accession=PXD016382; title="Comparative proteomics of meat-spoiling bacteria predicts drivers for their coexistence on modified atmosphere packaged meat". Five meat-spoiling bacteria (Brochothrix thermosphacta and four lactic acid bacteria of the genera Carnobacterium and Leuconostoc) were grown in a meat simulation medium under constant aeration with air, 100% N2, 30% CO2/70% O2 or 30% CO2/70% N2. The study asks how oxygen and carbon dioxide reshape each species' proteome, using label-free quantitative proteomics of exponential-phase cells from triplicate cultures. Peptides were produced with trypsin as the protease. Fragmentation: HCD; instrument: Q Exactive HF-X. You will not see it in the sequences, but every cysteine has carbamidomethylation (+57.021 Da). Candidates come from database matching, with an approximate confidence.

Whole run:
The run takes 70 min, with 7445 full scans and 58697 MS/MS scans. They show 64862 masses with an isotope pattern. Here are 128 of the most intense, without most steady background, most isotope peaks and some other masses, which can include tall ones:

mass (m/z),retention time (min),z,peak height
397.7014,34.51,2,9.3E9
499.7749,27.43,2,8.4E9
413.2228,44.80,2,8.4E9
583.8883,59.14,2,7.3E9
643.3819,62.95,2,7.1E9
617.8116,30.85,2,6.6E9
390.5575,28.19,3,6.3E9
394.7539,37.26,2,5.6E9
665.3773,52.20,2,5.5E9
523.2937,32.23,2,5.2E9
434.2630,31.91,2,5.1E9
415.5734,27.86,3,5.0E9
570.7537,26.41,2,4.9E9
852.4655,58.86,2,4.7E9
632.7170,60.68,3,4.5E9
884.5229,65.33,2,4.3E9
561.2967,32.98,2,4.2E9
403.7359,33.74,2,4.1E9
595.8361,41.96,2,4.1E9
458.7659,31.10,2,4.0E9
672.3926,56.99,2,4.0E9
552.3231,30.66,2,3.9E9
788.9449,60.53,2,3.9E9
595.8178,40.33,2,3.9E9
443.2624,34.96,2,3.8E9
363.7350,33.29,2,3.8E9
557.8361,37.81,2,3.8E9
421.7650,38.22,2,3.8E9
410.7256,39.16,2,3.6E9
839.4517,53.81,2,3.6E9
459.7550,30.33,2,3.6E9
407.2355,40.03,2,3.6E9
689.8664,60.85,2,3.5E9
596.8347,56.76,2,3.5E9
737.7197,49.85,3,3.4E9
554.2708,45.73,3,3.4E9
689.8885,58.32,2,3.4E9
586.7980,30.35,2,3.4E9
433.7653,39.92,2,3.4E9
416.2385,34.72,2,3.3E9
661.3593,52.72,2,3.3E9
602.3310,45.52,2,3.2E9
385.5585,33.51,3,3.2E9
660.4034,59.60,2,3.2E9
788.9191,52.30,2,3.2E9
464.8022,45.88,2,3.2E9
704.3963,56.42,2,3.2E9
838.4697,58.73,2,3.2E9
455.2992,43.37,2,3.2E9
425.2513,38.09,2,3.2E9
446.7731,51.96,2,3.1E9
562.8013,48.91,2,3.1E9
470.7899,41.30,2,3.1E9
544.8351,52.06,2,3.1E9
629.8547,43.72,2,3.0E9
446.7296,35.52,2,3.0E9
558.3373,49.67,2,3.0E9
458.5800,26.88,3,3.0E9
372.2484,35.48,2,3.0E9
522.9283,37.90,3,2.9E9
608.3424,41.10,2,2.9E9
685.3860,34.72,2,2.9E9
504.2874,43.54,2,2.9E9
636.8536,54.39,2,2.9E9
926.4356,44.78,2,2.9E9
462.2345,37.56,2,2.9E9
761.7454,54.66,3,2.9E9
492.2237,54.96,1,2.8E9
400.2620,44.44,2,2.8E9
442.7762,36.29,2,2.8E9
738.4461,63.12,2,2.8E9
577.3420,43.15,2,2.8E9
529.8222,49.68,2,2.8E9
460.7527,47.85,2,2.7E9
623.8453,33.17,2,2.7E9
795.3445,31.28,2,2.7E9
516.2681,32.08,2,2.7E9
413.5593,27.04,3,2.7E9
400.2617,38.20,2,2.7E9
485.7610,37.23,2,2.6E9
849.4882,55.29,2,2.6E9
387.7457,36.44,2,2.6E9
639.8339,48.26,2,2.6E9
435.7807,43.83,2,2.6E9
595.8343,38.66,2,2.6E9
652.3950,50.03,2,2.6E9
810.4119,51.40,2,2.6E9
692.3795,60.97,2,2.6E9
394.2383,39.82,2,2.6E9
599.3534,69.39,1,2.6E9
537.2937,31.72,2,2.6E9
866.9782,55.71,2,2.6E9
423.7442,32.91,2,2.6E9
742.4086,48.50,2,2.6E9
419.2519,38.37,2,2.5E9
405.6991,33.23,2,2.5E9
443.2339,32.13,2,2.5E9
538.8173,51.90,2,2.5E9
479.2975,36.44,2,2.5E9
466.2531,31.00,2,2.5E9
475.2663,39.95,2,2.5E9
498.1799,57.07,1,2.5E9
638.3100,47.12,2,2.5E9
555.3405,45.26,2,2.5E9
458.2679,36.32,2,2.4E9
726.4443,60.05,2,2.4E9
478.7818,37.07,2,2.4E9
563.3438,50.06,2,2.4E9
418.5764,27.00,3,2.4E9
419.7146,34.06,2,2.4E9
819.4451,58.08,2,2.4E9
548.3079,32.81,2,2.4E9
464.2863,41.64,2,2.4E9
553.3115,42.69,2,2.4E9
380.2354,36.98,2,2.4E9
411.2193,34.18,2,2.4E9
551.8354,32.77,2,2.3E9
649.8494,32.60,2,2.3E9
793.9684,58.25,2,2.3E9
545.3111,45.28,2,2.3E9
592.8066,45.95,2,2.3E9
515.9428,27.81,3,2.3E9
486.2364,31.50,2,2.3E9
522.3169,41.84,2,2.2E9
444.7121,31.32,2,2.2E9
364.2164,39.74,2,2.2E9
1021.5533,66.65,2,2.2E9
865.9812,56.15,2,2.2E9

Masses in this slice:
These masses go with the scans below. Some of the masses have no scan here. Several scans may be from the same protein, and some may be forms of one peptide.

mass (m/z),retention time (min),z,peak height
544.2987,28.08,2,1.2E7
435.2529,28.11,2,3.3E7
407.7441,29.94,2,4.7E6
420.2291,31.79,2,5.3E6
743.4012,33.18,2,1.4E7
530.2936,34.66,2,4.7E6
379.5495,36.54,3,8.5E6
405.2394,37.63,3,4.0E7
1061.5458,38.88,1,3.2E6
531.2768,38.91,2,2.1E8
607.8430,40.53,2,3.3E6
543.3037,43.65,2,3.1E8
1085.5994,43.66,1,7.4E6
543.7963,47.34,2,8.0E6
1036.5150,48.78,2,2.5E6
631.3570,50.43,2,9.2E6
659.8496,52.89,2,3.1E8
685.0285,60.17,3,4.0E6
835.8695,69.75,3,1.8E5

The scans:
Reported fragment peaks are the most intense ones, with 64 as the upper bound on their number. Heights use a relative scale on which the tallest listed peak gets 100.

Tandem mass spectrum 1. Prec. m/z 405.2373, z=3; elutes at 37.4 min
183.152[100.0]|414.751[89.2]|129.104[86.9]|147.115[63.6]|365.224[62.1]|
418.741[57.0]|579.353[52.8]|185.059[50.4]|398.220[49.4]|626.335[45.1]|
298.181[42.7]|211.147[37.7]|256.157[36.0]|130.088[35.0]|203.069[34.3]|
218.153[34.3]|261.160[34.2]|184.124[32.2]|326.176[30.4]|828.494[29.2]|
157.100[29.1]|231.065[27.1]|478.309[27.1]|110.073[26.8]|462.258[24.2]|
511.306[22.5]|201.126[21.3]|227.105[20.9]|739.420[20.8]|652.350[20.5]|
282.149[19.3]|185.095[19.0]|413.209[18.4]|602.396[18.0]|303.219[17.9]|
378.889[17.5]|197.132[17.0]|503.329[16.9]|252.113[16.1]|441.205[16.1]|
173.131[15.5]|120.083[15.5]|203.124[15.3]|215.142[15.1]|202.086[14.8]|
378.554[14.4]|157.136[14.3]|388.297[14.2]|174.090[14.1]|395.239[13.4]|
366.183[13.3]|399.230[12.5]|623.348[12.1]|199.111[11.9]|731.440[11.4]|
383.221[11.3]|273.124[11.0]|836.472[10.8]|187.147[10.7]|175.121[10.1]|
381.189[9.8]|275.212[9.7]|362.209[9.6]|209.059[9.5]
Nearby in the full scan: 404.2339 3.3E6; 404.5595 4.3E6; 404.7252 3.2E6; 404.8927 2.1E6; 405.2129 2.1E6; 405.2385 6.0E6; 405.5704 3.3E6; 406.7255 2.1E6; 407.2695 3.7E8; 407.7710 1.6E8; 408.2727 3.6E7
Peak annotations: [(147.115, "y_1 +K"), (275.212, "y_2 +K"), (388.297, "y_3 +L"), (503.329, "y_4 +D"), (602.396, "y_5 +V"), (731.440, "y_6 +E"), (828.494, "y_7 +P"), (414.751, "y_7++"), (202.086, "b_2 +NS"), (273.124, "b_3 +A"), (129.104, "y_1-H2O"), (130.088, "y_1-NH3"), (185.059, "b_2-NH3"), (174.090, "a_2"), (399.230, "prec-H2O+++"), (326.176, "int PEV"), (441.205, "int PEVD")]
Proposed peptide: NSAIPEVDLKK 99%
Protein: 2,3,4,5-tetrahydropyridine-2,6-dicarboxylate N-acetyltransferase (dapD, A0A1D2KYQ9)

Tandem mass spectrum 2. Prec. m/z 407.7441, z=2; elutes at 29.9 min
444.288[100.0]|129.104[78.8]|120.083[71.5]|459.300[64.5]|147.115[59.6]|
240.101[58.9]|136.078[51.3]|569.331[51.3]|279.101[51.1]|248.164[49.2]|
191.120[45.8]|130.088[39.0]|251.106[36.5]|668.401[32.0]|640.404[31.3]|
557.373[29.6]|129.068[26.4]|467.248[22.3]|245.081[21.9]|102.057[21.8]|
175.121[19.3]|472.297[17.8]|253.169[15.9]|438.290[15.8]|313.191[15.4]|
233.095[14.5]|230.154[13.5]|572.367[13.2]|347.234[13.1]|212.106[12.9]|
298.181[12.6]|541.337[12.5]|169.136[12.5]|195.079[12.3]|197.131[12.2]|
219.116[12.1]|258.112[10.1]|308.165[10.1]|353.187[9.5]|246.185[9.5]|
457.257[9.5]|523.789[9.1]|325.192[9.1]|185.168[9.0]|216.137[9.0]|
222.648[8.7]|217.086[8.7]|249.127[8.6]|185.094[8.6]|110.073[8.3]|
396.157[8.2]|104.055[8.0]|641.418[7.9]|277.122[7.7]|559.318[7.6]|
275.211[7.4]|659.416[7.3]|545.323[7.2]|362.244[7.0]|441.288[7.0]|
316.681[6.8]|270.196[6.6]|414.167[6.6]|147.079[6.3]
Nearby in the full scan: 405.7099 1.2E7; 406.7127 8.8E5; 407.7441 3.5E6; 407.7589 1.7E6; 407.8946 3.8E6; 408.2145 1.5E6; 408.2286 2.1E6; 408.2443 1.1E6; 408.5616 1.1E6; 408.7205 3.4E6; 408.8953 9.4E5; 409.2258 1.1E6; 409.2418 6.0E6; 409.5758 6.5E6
Peak annotations: [(147.115, "y_1 +K"), (248.164, "y_2 +T"), (347.234, "y_3 +V"), (444.288, "y_4 +P"), (222.648, "y_4++"), (557.373, "y_5 +L"), (258.112, "b_2 +EQ"), (129.104, "y_1-H2O"), (130.088, "y_1-NH3"), (230.154, "y_2-H2O"), (668.401, "y_6-NH3"), (240.101, "b_2-H2O"), (353.187, "b_3-H2O"), (102.057, "a_1"), (298.181, "int PVT")]
Proposed peptide: EQLPVTK 99%
Protein: Alpha/beta hydrolase (CNY62_03750, A0A1D2JTM7)

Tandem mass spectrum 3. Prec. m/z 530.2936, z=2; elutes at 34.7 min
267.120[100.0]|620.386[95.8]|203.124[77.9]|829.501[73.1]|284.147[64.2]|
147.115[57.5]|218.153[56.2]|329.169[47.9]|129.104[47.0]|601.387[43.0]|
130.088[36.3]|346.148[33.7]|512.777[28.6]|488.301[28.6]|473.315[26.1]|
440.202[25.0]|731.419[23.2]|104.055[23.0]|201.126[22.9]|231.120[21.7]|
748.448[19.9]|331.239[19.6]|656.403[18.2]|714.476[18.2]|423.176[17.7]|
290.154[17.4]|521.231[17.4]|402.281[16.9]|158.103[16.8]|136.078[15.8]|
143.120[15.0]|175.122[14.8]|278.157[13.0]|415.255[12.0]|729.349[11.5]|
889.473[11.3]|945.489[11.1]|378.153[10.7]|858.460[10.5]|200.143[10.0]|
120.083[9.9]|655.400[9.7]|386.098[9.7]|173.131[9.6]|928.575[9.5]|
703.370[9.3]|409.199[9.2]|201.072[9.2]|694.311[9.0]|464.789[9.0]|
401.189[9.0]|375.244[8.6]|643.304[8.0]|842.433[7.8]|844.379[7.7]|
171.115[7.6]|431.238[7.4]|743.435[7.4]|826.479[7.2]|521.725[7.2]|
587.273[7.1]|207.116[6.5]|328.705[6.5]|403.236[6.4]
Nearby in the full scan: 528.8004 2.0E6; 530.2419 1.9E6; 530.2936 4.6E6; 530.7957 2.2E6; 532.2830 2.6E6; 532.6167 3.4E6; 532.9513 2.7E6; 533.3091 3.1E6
Peak annotations: [(147.115, "y_1 +K"), (218.153, "y_2 +A"), (231.120, "y_5++ +GGE"), (703.370, "y_7 +LE"), (889.473, "y_9 +SV"), (171.115, "b_2 +AV"), (842.433, "b_9"), (129.104, "y_1-H2O"), (130.088, "y_1-NH3"), (200.143, "y_2-H2O"), (201.126, "y_2-NH3"), (143.120, "a_2")]
Proposed peptide: AVSVLEGGEAK 98%
Protein: Chaperone protein DnaK (dnaK, A0A1D2KP24)

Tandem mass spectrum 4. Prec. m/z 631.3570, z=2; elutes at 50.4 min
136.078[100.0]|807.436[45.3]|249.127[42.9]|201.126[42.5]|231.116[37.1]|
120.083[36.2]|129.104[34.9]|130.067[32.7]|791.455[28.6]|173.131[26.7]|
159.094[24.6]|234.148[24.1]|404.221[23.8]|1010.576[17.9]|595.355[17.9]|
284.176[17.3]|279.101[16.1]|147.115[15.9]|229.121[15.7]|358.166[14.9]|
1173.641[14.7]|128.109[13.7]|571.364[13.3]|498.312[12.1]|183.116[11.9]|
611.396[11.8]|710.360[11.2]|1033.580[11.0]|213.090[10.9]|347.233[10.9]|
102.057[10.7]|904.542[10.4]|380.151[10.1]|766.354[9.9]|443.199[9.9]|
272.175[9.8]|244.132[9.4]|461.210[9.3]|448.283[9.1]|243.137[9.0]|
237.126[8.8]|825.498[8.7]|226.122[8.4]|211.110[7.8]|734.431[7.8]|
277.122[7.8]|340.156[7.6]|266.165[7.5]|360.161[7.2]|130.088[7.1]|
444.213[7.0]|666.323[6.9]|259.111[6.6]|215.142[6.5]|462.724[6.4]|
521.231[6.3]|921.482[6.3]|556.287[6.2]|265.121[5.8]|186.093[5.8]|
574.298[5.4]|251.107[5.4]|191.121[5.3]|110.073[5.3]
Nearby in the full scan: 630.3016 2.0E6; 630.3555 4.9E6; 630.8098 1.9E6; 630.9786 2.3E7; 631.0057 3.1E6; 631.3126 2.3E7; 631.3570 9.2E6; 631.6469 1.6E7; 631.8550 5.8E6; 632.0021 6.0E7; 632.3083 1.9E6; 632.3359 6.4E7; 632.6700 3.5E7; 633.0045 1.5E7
Peak annotations: [(272.175, "y_2 +PR"), (571.364, "y_5 +SIV"), (734.431, "y_6 +Y"), (791.455, "y_7 +G"), (904.542, "y_8 +L"), (1033.580, "y_9 +E"), (229.121, "b_2 +EV"), (358.166, "b_3 +E"), (211.110, "b_2-H2O"), (340.156, "b_3-H2O"), (102.057, "a_1"), (201.126, "a_2"), (136.078, "imm. Y")]
Proposed peptide: EVELGYSIVPR 90%
Protein: Putative acetyltransferase (BTBSAS_180025, A0A2X0QHI6)
Probably mixed in: VTYDLEYGQDVLTIHK (3+), giving y_1 147.115, y_2 284.176, y_4 498.312, y_5 611.396, y_7 825.498, y_9 1010.576, y_10 1173.641

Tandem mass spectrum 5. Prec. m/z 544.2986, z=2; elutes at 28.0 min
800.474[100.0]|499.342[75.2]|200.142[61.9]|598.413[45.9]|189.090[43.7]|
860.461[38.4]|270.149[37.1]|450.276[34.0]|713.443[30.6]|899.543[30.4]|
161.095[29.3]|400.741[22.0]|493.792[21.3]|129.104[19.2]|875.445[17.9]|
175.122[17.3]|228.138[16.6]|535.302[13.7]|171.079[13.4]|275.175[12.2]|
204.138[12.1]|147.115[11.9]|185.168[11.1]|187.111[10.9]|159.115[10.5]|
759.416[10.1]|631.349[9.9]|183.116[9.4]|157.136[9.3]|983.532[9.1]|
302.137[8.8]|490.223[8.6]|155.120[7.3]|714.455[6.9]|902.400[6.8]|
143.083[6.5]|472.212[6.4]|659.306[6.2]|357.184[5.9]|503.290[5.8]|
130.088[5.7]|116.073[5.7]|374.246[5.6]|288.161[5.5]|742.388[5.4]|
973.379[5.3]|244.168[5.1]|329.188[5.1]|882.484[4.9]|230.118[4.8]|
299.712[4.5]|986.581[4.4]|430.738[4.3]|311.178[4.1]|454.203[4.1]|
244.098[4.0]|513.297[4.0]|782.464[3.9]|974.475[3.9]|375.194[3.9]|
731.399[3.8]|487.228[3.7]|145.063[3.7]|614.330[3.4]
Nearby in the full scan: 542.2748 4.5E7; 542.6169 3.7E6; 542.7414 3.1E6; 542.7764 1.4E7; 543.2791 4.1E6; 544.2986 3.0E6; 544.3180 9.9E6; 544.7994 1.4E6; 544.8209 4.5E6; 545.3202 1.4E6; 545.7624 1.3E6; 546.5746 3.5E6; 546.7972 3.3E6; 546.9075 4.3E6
Peak annotations: [(147.115, "y_1 +K"), (204.138, "y_2 +G"), (275.175, "y_3 +A"), (374.246, "y_4 +V"), (503.290, "y_5 +E"), (631.349, "y_6 +Q"), (759.416, "y_7 +Q"), (860.461, "y_8 +T"), (430.738, "y_8++"), (228.138, "b_2 +NL"), (329.188, "b_3 +T"), (129.104, "y_1-H2O"), (130.088, "y_1-NH3"), (187.111, "y_2-NH3"), (614.330, "y_6-NH3"), (742.388, "y_7-NH3"), (311.178, "b_3-H2O"), (200.142, "a_2"), (357.184, "int QEV")]
Proposed peptide: NLTQQEVAGK 99%
Protein: HTH-type transcriptional regulator Xre (BTBSAS_50015, A0A1D2KM75)

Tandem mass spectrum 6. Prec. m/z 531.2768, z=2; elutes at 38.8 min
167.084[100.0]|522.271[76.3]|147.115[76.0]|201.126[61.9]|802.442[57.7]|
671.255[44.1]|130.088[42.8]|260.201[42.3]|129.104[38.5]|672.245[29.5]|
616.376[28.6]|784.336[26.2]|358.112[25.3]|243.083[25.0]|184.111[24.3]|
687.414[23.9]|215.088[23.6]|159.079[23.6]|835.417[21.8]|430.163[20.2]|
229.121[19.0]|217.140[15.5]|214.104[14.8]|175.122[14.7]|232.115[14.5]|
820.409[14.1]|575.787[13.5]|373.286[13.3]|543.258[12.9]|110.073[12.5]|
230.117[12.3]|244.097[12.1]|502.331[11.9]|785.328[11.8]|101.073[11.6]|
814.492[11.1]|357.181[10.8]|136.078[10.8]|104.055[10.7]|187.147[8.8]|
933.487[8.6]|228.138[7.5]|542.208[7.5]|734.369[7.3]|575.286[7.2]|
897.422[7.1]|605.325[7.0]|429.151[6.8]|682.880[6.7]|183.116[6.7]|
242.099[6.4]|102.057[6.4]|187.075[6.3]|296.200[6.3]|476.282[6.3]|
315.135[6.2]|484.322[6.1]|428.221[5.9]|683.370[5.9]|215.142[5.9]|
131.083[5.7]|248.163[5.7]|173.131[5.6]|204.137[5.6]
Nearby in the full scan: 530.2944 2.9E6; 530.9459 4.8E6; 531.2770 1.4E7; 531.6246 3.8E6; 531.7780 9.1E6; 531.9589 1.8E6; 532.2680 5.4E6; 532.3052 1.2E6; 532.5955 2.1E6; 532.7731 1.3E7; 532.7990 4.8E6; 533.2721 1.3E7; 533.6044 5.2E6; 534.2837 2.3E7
Peak annotations: [(147.115, "y_1 +K"), (260.201, "y_2 +I"), (373.286, "y_3 +I"), (502.331, "y_4 +E"), (616.376, "y_5 +N"), (687.414, "y_6 +A"), (802.442, "y_7 +D"), (933.487, "y_8 +M"), (129.104, "y_1-H2O"), (130.088, "y_1-NH3"), (484.322, "y_4-H2O"), (242.099, "b_2-H2O"), (243.083, "b_2-NH3"), (358.112, "b_3-NH3"), (429.151, "b_4-NH3"), (542.208, "b_5-H2O"), (671.255, "b_6-H2O"), (672.245, "b_6-NH3"), (784.336, "b_7-H2O"), (785.328, "b_7-NH3"), (897.422, "b_8-H2O"), (101.073, "a_1"), (232.115, "a_2"), (522.271, "prec-H2O++"), (159.079, "int DA-CO"), (187.075, "int DA"), (244.097, "int NE"), (315.135, "int ANE"), (357.181, "int NEI"), (428.221, "int ANEI"), (430.163, "int DANE"), (102.057, "imm. E"), (104.055, "imm. M")]
Proposed peptide: QMDANEIIK 99%
Protein: 2,3,4,5-tetrahydropyridine-2,6-dicarboxylate N-acetyltransferase (dapD, A0A1D2KYQ9)

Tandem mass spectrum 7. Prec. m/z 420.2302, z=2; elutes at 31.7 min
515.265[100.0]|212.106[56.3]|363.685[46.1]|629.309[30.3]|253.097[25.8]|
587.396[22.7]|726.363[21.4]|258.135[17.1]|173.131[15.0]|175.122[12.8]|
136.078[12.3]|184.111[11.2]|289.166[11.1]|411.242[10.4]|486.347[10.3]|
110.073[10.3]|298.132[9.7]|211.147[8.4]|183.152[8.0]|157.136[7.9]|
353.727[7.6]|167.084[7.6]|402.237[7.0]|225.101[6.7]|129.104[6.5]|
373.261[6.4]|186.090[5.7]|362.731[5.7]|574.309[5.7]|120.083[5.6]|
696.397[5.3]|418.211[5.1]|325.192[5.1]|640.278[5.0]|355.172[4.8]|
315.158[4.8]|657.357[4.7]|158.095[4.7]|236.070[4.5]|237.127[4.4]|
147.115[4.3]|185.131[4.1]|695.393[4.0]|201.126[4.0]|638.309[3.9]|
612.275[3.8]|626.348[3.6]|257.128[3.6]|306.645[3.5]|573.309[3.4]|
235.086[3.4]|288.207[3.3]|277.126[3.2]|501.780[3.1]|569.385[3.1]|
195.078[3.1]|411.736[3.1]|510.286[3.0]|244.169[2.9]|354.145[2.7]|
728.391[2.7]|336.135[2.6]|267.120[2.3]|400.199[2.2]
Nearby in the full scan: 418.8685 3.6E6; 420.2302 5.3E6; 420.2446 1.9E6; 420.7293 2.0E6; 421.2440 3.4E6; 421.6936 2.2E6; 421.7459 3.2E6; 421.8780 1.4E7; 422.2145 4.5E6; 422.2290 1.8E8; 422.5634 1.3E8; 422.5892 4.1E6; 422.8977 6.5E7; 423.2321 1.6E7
Peak annotations: [(175.122, "y_1 +R"), (289.166, "y_3 +GG"), (418.211, "y_4 +E"), (515.265, "y_5 +P"), (258.135, "y_5++"), (629.309, "y_6 +N"), (315.158, "y_6++"), (726.363, "y_7 +P"), (363.685, "y_7++"), (211.147, "b_2 +IP"), (325.192, "b_3 +N"), (158.095, "y_1-NH3"), (400.199, "y_4-H2O"), (306.645, "y_6-NH3++"), (355.172, "y_7-NH3++"), (183.152, "a_2"), (184.111, "int PN-CO"), (212.106, "int PN")]
Proposed peptide: IPNPEGGR 99%
Protein: Chaperone protein DnaK (dnaK, A0A1D2KP24)

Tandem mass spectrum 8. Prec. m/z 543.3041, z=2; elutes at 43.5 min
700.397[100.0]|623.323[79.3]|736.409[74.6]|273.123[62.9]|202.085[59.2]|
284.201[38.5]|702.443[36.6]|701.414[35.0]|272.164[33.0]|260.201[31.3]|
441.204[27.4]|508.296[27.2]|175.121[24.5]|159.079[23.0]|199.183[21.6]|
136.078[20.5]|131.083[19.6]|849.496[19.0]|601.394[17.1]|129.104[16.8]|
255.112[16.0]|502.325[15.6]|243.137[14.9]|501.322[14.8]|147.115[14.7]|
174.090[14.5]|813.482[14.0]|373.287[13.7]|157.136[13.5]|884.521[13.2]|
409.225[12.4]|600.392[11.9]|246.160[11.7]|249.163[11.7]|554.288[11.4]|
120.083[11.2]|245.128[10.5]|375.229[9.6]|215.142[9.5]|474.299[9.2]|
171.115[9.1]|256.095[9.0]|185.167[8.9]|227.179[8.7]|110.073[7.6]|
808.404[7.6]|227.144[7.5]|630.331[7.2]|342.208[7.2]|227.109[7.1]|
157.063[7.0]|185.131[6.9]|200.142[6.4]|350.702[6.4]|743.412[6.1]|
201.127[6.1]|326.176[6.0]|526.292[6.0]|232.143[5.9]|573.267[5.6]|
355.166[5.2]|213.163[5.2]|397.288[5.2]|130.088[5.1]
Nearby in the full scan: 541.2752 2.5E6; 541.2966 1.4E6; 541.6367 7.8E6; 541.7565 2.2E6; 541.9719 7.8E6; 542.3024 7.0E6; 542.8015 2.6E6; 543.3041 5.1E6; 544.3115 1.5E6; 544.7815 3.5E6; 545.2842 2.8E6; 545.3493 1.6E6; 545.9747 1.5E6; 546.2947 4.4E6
Against scan 1, this peptide measures about 128.10 Da lighter. The peaks in common include scan 1's b_2, b_3 and y_1. Shifted by that mass, divided by the ion's charge: scan 1's y_3 to 260.201 (y_2 here), y_4 to 375.229 (y_3 here), y_5 to 474.299 (y_4 here), y_7 to 700.397 (y_6 here), y_7++ to 350.702 (y_6++ here).
Peak annotations: [(147.115, "y_1 +K"), (260.201, "y_2 +L"), (375.229, "y_3 +D"), (474.299, "y_4 +V"), (700.397, "y_6 +PE"), (350.702, "y_6++"), (813.482, "y_7 +I"), (884.521, "y_8 +A"), (202.085, "b_2 +NS"), (273.123, "b_3 +A"), (129.104, "y_1-H2O"), (130.088, "y_1-NH3"), (255.112, "b_3-H2O"), (256.095, "b_3-NH3"), (174.090, "a_2"), (245.128, "a_3"), (272.164, "int SAI"), (326.176, "int PEV"), (441.204, "int PEVD"), (554.288, "int PEVDL")]
Proposed peptide: NSAIPEVDLK 99%
Protein: 2,3,4,5-tetrahydropyridine-2,6-dicarboxylate N-acetyltransferase (dapD, A0A1D2KYQ9)

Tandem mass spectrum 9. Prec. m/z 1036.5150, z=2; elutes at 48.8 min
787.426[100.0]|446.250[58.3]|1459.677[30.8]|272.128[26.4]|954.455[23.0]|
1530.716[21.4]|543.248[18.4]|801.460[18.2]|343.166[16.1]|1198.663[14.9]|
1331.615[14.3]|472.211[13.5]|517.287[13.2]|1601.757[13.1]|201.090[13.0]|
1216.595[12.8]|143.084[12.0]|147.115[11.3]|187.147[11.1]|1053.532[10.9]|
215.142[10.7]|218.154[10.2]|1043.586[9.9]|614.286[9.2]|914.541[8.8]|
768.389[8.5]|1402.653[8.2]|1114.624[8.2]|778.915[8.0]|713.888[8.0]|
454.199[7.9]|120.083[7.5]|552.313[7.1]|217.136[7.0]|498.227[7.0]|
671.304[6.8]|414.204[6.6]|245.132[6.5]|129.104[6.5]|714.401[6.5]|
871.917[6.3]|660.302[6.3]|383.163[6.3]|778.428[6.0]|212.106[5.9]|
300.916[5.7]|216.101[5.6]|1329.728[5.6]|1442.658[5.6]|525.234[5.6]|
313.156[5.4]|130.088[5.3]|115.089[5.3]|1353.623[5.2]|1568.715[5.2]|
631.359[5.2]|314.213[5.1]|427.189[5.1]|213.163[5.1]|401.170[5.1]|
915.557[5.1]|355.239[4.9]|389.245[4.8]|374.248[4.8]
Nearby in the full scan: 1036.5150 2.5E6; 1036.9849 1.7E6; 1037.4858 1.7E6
Peak annotations: no ion series assigned
Proposed peptide: unknown

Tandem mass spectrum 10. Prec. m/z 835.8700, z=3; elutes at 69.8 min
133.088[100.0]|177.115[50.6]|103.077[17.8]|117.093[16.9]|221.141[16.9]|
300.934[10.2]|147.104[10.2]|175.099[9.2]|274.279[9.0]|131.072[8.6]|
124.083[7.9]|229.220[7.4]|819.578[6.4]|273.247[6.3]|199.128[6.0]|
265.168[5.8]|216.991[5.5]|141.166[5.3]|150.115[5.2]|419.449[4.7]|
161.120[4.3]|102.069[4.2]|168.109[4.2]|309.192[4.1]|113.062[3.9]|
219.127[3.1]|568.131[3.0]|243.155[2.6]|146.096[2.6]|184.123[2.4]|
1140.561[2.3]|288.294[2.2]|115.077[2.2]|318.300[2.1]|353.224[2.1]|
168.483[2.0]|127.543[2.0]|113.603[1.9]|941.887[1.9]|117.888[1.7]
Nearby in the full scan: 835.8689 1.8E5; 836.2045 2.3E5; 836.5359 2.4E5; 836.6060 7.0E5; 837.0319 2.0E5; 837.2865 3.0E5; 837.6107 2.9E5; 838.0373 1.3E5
Peak annotations: no ion series assigned
Proposed peptide: unidentified

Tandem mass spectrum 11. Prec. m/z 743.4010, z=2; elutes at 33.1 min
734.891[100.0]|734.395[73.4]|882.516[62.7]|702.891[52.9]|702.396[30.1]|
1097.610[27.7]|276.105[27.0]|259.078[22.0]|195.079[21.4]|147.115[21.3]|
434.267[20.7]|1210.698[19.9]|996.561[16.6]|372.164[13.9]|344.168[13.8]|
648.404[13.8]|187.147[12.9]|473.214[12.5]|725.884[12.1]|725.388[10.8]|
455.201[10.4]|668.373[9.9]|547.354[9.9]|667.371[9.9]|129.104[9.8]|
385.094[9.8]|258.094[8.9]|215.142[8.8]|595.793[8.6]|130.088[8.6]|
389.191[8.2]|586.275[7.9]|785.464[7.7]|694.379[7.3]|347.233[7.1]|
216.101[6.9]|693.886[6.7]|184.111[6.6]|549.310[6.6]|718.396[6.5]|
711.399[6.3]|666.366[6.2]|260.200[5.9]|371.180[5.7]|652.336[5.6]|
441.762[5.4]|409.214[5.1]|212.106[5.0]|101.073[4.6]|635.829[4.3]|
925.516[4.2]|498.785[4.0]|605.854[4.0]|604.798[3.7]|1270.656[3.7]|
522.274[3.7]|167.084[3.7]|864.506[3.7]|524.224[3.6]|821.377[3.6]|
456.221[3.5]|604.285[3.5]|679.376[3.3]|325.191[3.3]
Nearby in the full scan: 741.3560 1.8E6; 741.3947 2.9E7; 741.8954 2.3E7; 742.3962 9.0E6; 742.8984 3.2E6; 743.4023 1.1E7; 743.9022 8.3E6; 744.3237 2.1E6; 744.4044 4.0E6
Peak annotations: [(147.115, "y_1 +K"), (260.200, "y_2 +I"), (347.233, "y_3 +S"), (434.267, "y_4 +S"), (547.354, "y_5 +I"), (648.404, "y_6 +T"), (785.464, "y_7 +H"), (882.516, "y_8 +P"), (441.762, "y_8++"), (996.561, "y_9 +N"), (498.785, "y_9++"), (1097.610, "y_10 +T"), (549.310, "y_10++"), (1210.698, "y_11 +I"), (605.854, "y_11++"), (679.376, "y_12++ +M(ox)"), (276.105, "b_2 +QM(ox)"), (389.191, "b_3 +I"), (604.285, "b_5 +TN"), (129.104, "y_1-H2O"), (130.088, "y_1-NH3"), (864.506, "y_8-H2O"), (212.106, "b_2-CH4SO"), (258.094, "b_2-H2O"), (259.078, "b_2-NH3"), (325.191, "b_3-CH4SO"), (371.180, "b_3-H2O"), (372.164, "b_3-NH3"), (473.214, "b_4-NH3"), (586.275, "b_5-H2O"), (821.377, "b_7-NH3"), (604.798, "b_11-H2O++"), (101.073, "a_1"), (711.399, "prec-CH4SO++"), (734.395, "prec-H2O++"), (734.891, "prec-NH3++"), (187.147, "int IT-CO"), (215.142, "int IT"), (216.101, "int TN")]
Proposed peptide: QM(ox)ITNPHTISSIK 99%
Protein: Chaperone protein DnaK (dnaK, A0A1D2KP24)

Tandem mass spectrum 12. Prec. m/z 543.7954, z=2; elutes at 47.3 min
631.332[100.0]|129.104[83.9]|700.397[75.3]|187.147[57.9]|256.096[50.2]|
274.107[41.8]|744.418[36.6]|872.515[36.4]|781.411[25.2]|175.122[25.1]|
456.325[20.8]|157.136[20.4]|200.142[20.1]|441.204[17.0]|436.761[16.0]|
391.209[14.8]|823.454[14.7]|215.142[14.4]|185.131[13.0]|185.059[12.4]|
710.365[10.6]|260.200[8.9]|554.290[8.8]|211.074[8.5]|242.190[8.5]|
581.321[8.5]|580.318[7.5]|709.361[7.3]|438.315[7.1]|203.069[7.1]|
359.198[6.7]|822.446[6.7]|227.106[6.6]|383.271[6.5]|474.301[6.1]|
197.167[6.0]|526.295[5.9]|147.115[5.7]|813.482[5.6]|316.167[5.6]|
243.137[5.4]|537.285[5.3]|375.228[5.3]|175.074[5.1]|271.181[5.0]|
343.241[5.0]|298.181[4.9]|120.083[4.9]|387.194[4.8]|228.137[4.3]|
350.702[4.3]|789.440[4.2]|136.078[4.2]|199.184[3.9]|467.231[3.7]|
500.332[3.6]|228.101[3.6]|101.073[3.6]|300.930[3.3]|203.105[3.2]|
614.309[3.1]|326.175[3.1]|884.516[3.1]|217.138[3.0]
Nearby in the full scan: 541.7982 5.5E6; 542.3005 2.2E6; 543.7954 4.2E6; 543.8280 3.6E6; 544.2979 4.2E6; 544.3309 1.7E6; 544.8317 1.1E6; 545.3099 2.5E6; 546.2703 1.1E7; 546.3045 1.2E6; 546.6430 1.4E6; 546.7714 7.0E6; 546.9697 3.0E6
Against scan 8, the neutral mass is about 0.98 Da heavier. Shared peaks include that scan's y_1, y_2, y_3, y_4, y_6, y_6++, y_7 and y_8. Moved by the same mass: that scan's b_2 to 203.069, b_3 to 274.107.
Peak annotations: [(147.115, "y_1 +K"), (260.200, "y_2 +L"), (375.228, "y_3 +D"), (474.301, "y_4 +V"), (700.397, "y_6 +PE"), (350.702, "y_6++"), (813.482, "y_7 +I"), (884.516, "y_8 +A"), (203.069, "b_2 +N(deam)S"), (274.107, "b_3 +A"), (387.194, "b_4 +I"), (129.104, "y_1-H2O"), (242.190, "y_2-H2O"), (185.059, "b_2-H2O"), (256.096, "b_3-H2O"), (175.074, "a_2"), (359.198, "a_4"), (326.175, "int PEV"), (441.204, "int PEVD"), (554.290, "int PEVDL")]
Proposed peptide: N(deam)SAIPEVDLK 99%
Protein: 2,3,4,5-tetrahydropyridine-2,6-dicarboxylate N-acetyltransferase (dapD, A0A1D2KYQ9)

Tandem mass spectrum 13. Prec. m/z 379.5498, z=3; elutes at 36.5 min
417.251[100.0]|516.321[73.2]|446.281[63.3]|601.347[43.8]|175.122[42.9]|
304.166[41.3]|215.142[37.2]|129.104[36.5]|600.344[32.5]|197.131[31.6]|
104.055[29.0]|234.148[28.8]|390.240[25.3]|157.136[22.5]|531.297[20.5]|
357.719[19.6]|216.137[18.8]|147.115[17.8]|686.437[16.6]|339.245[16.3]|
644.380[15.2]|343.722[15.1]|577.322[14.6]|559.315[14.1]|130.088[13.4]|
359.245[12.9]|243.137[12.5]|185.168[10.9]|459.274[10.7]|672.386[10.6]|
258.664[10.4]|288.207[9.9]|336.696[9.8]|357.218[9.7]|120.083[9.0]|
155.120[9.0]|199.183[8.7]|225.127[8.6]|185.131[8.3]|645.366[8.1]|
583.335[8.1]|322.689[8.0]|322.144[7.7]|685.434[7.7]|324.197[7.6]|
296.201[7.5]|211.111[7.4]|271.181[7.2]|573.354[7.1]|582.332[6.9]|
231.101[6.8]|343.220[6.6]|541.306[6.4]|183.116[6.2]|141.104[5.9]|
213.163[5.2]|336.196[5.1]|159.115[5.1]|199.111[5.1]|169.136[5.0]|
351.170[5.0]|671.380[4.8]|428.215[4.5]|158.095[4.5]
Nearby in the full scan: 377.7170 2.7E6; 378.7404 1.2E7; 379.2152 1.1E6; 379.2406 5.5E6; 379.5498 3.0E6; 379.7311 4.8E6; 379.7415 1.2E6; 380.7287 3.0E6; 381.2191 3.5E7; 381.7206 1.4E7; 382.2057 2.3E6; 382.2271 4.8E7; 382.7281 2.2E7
Peak annotations: [(175.122, "y_1 +R"), (288.207, "y_2 +L"), (359.245, "y_3 +A"), (446.281, "y_4 +S"), (577.322, "y_5 +M"), (216.137, "b_2 +SK"), (559.315, "b_5 +TEI"), (158.095, "y_1-NH3"), (271.181, "y_2-NH3"), (199.111, "b_2-NH3"), (541.306, "b_5-H2O"), (104.055, "imm. M")]
Proposed peptide: SKTEIMSALR via the M+1 peak 99%
Protein: 2,3,4,5-tetrahydropyridine-2,6-dicarboxylate N-acetyltransferase (dapD, A0A1D2KYQ9)

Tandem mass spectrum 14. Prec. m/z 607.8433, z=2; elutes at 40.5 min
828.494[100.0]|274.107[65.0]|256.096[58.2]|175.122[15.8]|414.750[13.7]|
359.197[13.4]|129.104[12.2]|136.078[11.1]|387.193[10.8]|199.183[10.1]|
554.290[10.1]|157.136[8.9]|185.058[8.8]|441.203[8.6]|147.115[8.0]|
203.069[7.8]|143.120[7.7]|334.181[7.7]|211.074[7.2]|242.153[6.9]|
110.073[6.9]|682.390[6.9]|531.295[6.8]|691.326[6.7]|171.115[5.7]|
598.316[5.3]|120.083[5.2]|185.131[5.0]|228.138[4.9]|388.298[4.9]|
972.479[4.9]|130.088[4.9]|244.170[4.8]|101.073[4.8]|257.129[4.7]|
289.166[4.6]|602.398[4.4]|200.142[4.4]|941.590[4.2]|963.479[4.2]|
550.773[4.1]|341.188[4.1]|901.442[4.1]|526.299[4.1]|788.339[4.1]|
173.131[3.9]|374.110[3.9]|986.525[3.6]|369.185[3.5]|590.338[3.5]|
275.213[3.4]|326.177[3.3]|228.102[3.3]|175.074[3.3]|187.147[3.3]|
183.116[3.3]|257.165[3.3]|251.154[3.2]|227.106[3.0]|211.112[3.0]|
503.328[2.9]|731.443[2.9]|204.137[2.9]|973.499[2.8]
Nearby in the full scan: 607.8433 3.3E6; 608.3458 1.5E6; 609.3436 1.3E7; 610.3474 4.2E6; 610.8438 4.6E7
Relative to scan 1, the neutral mass is about 0.98 Da heavier. The peaks in common include that scan's y_1, y_2, y_3, y_4, y_5, y_6, y_7 and y_7++. Moved by the same mass: scan 1's b_2 to 203.069, b_3 to 274.107.
Peak annotations: [(147.115, "y_1 +K"), (275.213, "y_2 +K"), (388.298, "y_3 +L"), (503.328, "y_4 +D"), (602.398, "y_5 +V"), (731.443, "y_6 +E"), (828.494, "y_7 +P"), (414.750, "y_7++"), (941.590, "y_8 +I"), (203.069, "b_2 +N(deam)S"), (274.107, "b_3 +A"), (387.193, "b_4 +I"), (129.104, "y_1-H2O"), (130.088, "y_1-NH3"), (185.058, "b_2-H2O"), (256.096, "b_3-H2O"), (369.185, "b_4-H2O"), (175.074, "a_2"), (359.197, "a_4"), (157.136, "int AI-CO"), (185.131, "int AI"), (227.106, "int PE"), (326.177, "int PEV"), (441.203, "int PEVD"), (554.290, "int PEVDL"), (682.390, "int PEVDLK")]
Proposed peptide: N(deam)SAIPEVDLKK 99%
Protein: 2,3,4,5-tetrahydropyridine-2,6-dicarboxylate N-acetyltransferase (dapD, A0A1D2KYQ9)

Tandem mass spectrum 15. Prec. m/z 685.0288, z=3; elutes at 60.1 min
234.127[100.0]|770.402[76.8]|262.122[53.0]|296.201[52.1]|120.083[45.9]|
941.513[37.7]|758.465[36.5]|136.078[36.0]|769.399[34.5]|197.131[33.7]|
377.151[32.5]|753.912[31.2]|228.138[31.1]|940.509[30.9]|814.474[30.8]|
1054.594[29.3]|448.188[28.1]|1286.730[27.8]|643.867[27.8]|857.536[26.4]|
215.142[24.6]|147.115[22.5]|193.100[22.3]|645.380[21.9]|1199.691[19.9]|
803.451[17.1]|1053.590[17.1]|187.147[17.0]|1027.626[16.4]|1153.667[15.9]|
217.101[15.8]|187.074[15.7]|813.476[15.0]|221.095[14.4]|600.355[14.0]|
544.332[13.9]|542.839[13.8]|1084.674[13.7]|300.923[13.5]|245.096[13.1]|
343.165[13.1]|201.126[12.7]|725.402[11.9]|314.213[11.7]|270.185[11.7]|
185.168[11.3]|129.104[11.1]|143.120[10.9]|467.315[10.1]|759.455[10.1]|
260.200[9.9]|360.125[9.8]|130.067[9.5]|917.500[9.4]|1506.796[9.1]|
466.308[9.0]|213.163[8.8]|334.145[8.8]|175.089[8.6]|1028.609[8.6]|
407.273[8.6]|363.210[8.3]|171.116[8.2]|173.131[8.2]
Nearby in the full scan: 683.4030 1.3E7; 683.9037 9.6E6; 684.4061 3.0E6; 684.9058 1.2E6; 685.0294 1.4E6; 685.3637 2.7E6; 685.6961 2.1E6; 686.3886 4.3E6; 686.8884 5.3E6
Peak annotations: [(147.115, "y_1 +K"), (260.200, "y_2 +L"), (407.273, "y_3 +F"), (544.332, "y_4 +H"), (645.380, "y_5 +T"), (758.465, "y_6 +L"), (857.536, "y_7 +V"), (1084.674, "y_10 +GGL"), (542.839, "y_10++"), (1199.691, "y_11 +N(deam)"), (600.355, "y_11++"), (1286.730, "y_12 +S"), (643.867, "y_12++"), (725.402, "y_13++ +Y"), (753.912, "y_14++ +G"), (803.451, "y_15++ +V"), (262.122, "b_2 +NF"), (377.151, "b_3 +D"), (448.188, "b_4 +A"), (129.104, "y_1-H2O"), (245.096, "b_2-NH3"), (360.125, "b_3-NH3"), (234.127, "a_2"), (143.120, "int AV-CO"), (171.116, "int AV"), (185.168, "int LV-CO"), (187.074, "int DA"), (187.147, "int LT-CO"), (193.100, "int GY-CO"), (197.131, "int LT-H2O"), (213.163, "int LV"), (215.142, "int LT"), (221.095, "int GY"), (228.138, "int AVG"), (270.185, "int GLV"), (296.201, "int VLT-H2O"), (314.213, "int VLT"), (334.145, "int FDA"), (343.165, "int DAVG"), (120.083, "imm. F"), (136.078, "imm. Y")]
Proposed peptide: NFDAVGYSN(deam)GGLVLTHFLK 99%
Protein: Alpha/beta hydrolase (CNY62_03750, A0A1D2JTM7)

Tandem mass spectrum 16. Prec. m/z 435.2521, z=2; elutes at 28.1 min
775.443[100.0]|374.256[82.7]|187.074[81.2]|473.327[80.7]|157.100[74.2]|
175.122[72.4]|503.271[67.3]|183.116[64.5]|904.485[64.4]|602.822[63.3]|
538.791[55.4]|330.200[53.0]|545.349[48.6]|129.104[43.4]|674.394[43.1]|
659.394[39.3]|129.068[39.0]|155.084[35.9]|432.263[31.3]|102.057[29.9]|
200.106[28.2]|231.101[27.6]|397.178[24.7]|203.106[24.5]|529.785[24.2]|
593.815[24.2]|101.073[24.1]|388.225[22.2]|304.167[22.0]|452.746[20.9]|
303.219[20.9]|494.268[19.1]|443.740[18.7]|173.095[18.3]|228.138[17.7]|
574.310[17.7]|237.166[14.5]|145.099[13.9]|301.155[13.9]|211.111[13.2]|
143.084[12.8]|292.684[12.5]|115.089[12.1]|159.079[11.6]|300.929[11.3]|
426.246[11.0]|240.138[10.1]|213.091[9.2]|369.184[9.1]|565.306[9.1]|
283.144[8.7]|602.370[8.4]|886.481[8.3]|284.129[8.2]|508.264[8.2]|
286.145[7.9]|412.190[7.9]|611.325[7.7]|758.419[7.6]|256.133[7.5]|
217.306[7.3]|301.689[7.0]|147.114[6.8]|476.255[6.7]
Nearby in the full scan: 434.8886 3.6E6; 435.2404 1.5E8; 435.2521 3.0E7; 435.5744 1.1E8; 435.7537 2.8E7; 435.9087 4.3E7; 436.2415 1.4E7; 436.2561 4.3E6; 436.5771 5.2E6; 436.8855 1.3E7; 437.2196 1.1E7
Peak annotations: [(175.122, "y_1 +R"), (303.219, "y_2 +K"), (374.256, "y_3 +A"), (473.327, "y_4 +V"), (237.166, "y_4++"), (602.370, "y_5 +E"), (301.689, "y_5++"), (659.394, "y_6 +G"), (330.200, "y_6++"), (211.111, "b_2 +(pyro)-QV"), (397.178, "b_4 +GE"), (292.684, "y_5-H2O++"), (183.116, "a_2"), (240.138, "a_3"), (369.184, "a_4"), (426.246, "prec-H2O++"), (286.145, "int VGE"), (101.073, "imm. Q"), (102.057, "imm. E")]
Proposed peptide: (pyro)-QVGEVAKR 99%
Protein: Chaperone protein DnaK (dnaK, A0A1D2KP24)
Probably mixed in: VGAATETELKER (3+), giving b_2 157.100, b_3 228.138, y_2 304.167, y_3 432.263, y_4 545.349, y_5 674.394, y_6 775.443, y_7 904.485

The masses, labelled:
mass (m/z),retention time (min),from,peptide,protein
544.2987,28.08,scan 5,NLTQQEVAGK,HTH-type transcriptional regulator Xre (A0A1D2KM75)
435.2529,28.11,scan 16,(pyro)-QVGEVAKR,dnaK
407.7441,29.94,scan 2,EQLPVTK,Alpha/beta hydrolase (A0A1D2JTM7)
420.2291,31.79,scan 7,IPNPEGGR,dnaK
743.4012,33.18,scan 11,QM(ox)ITNPHTISSIK,dnaK
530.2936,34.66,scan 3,AVSVLEGGEAK,dnaK
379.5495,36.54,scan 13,SKTEIMSALR via the M+1 peak,dapD
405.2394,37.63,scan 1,NSAIPEVDLKK,dapD
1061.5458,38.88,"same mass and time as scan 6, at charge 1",QMDANEIIK,dapD
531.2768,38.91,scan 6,QMDANEIIK,dapD
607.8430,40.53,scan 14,N(deam)SAIPEVDLKK,dapD
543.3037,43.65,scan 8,NSAIPEVDLK,dapD
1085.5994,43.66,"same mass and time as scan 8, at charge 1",NSAIPEVDLK,dapD
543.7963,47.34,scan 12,N(deam)SAIPEVDLK,dapD
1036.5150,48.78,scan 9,no label,-
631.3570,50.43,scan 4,EVELGYSIVPR,Putative acetyltransferase (A0A2X0QHI6)
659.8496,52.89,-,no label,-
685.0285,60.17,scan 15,NFDAVGYSN(deam)GGLVLTHFLK,Alpha/beta hydrolase (A0A1D2JTM7)
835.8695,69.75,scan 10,no label,-

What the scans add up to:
- Scans 1, 6, 8, 12, 13 and 14: 4 peptides of 2,3,4,5-tetrahydropyridine-2,6-dicarboxylate N-acetyltransferase (dapD, A0A1D2KYQ9). These scans cover residues 3-11, 79-89 and 225-234 of its 236 residues.
- Scans 2 and 15: 2 peptides of Alpha/beta hydrolase (CNY62_03750, A0A1D2JTM7). These scans cover residues 31-37 and 133-151 of its 279 residues.
- Scans 3, 7, 11 and 16: 4 peptides of Chaperone protein DnaK (dnaK, A0A1D2KP24). These scans cover residues 15-25, 27-34 and 48-68 of its 612 residues.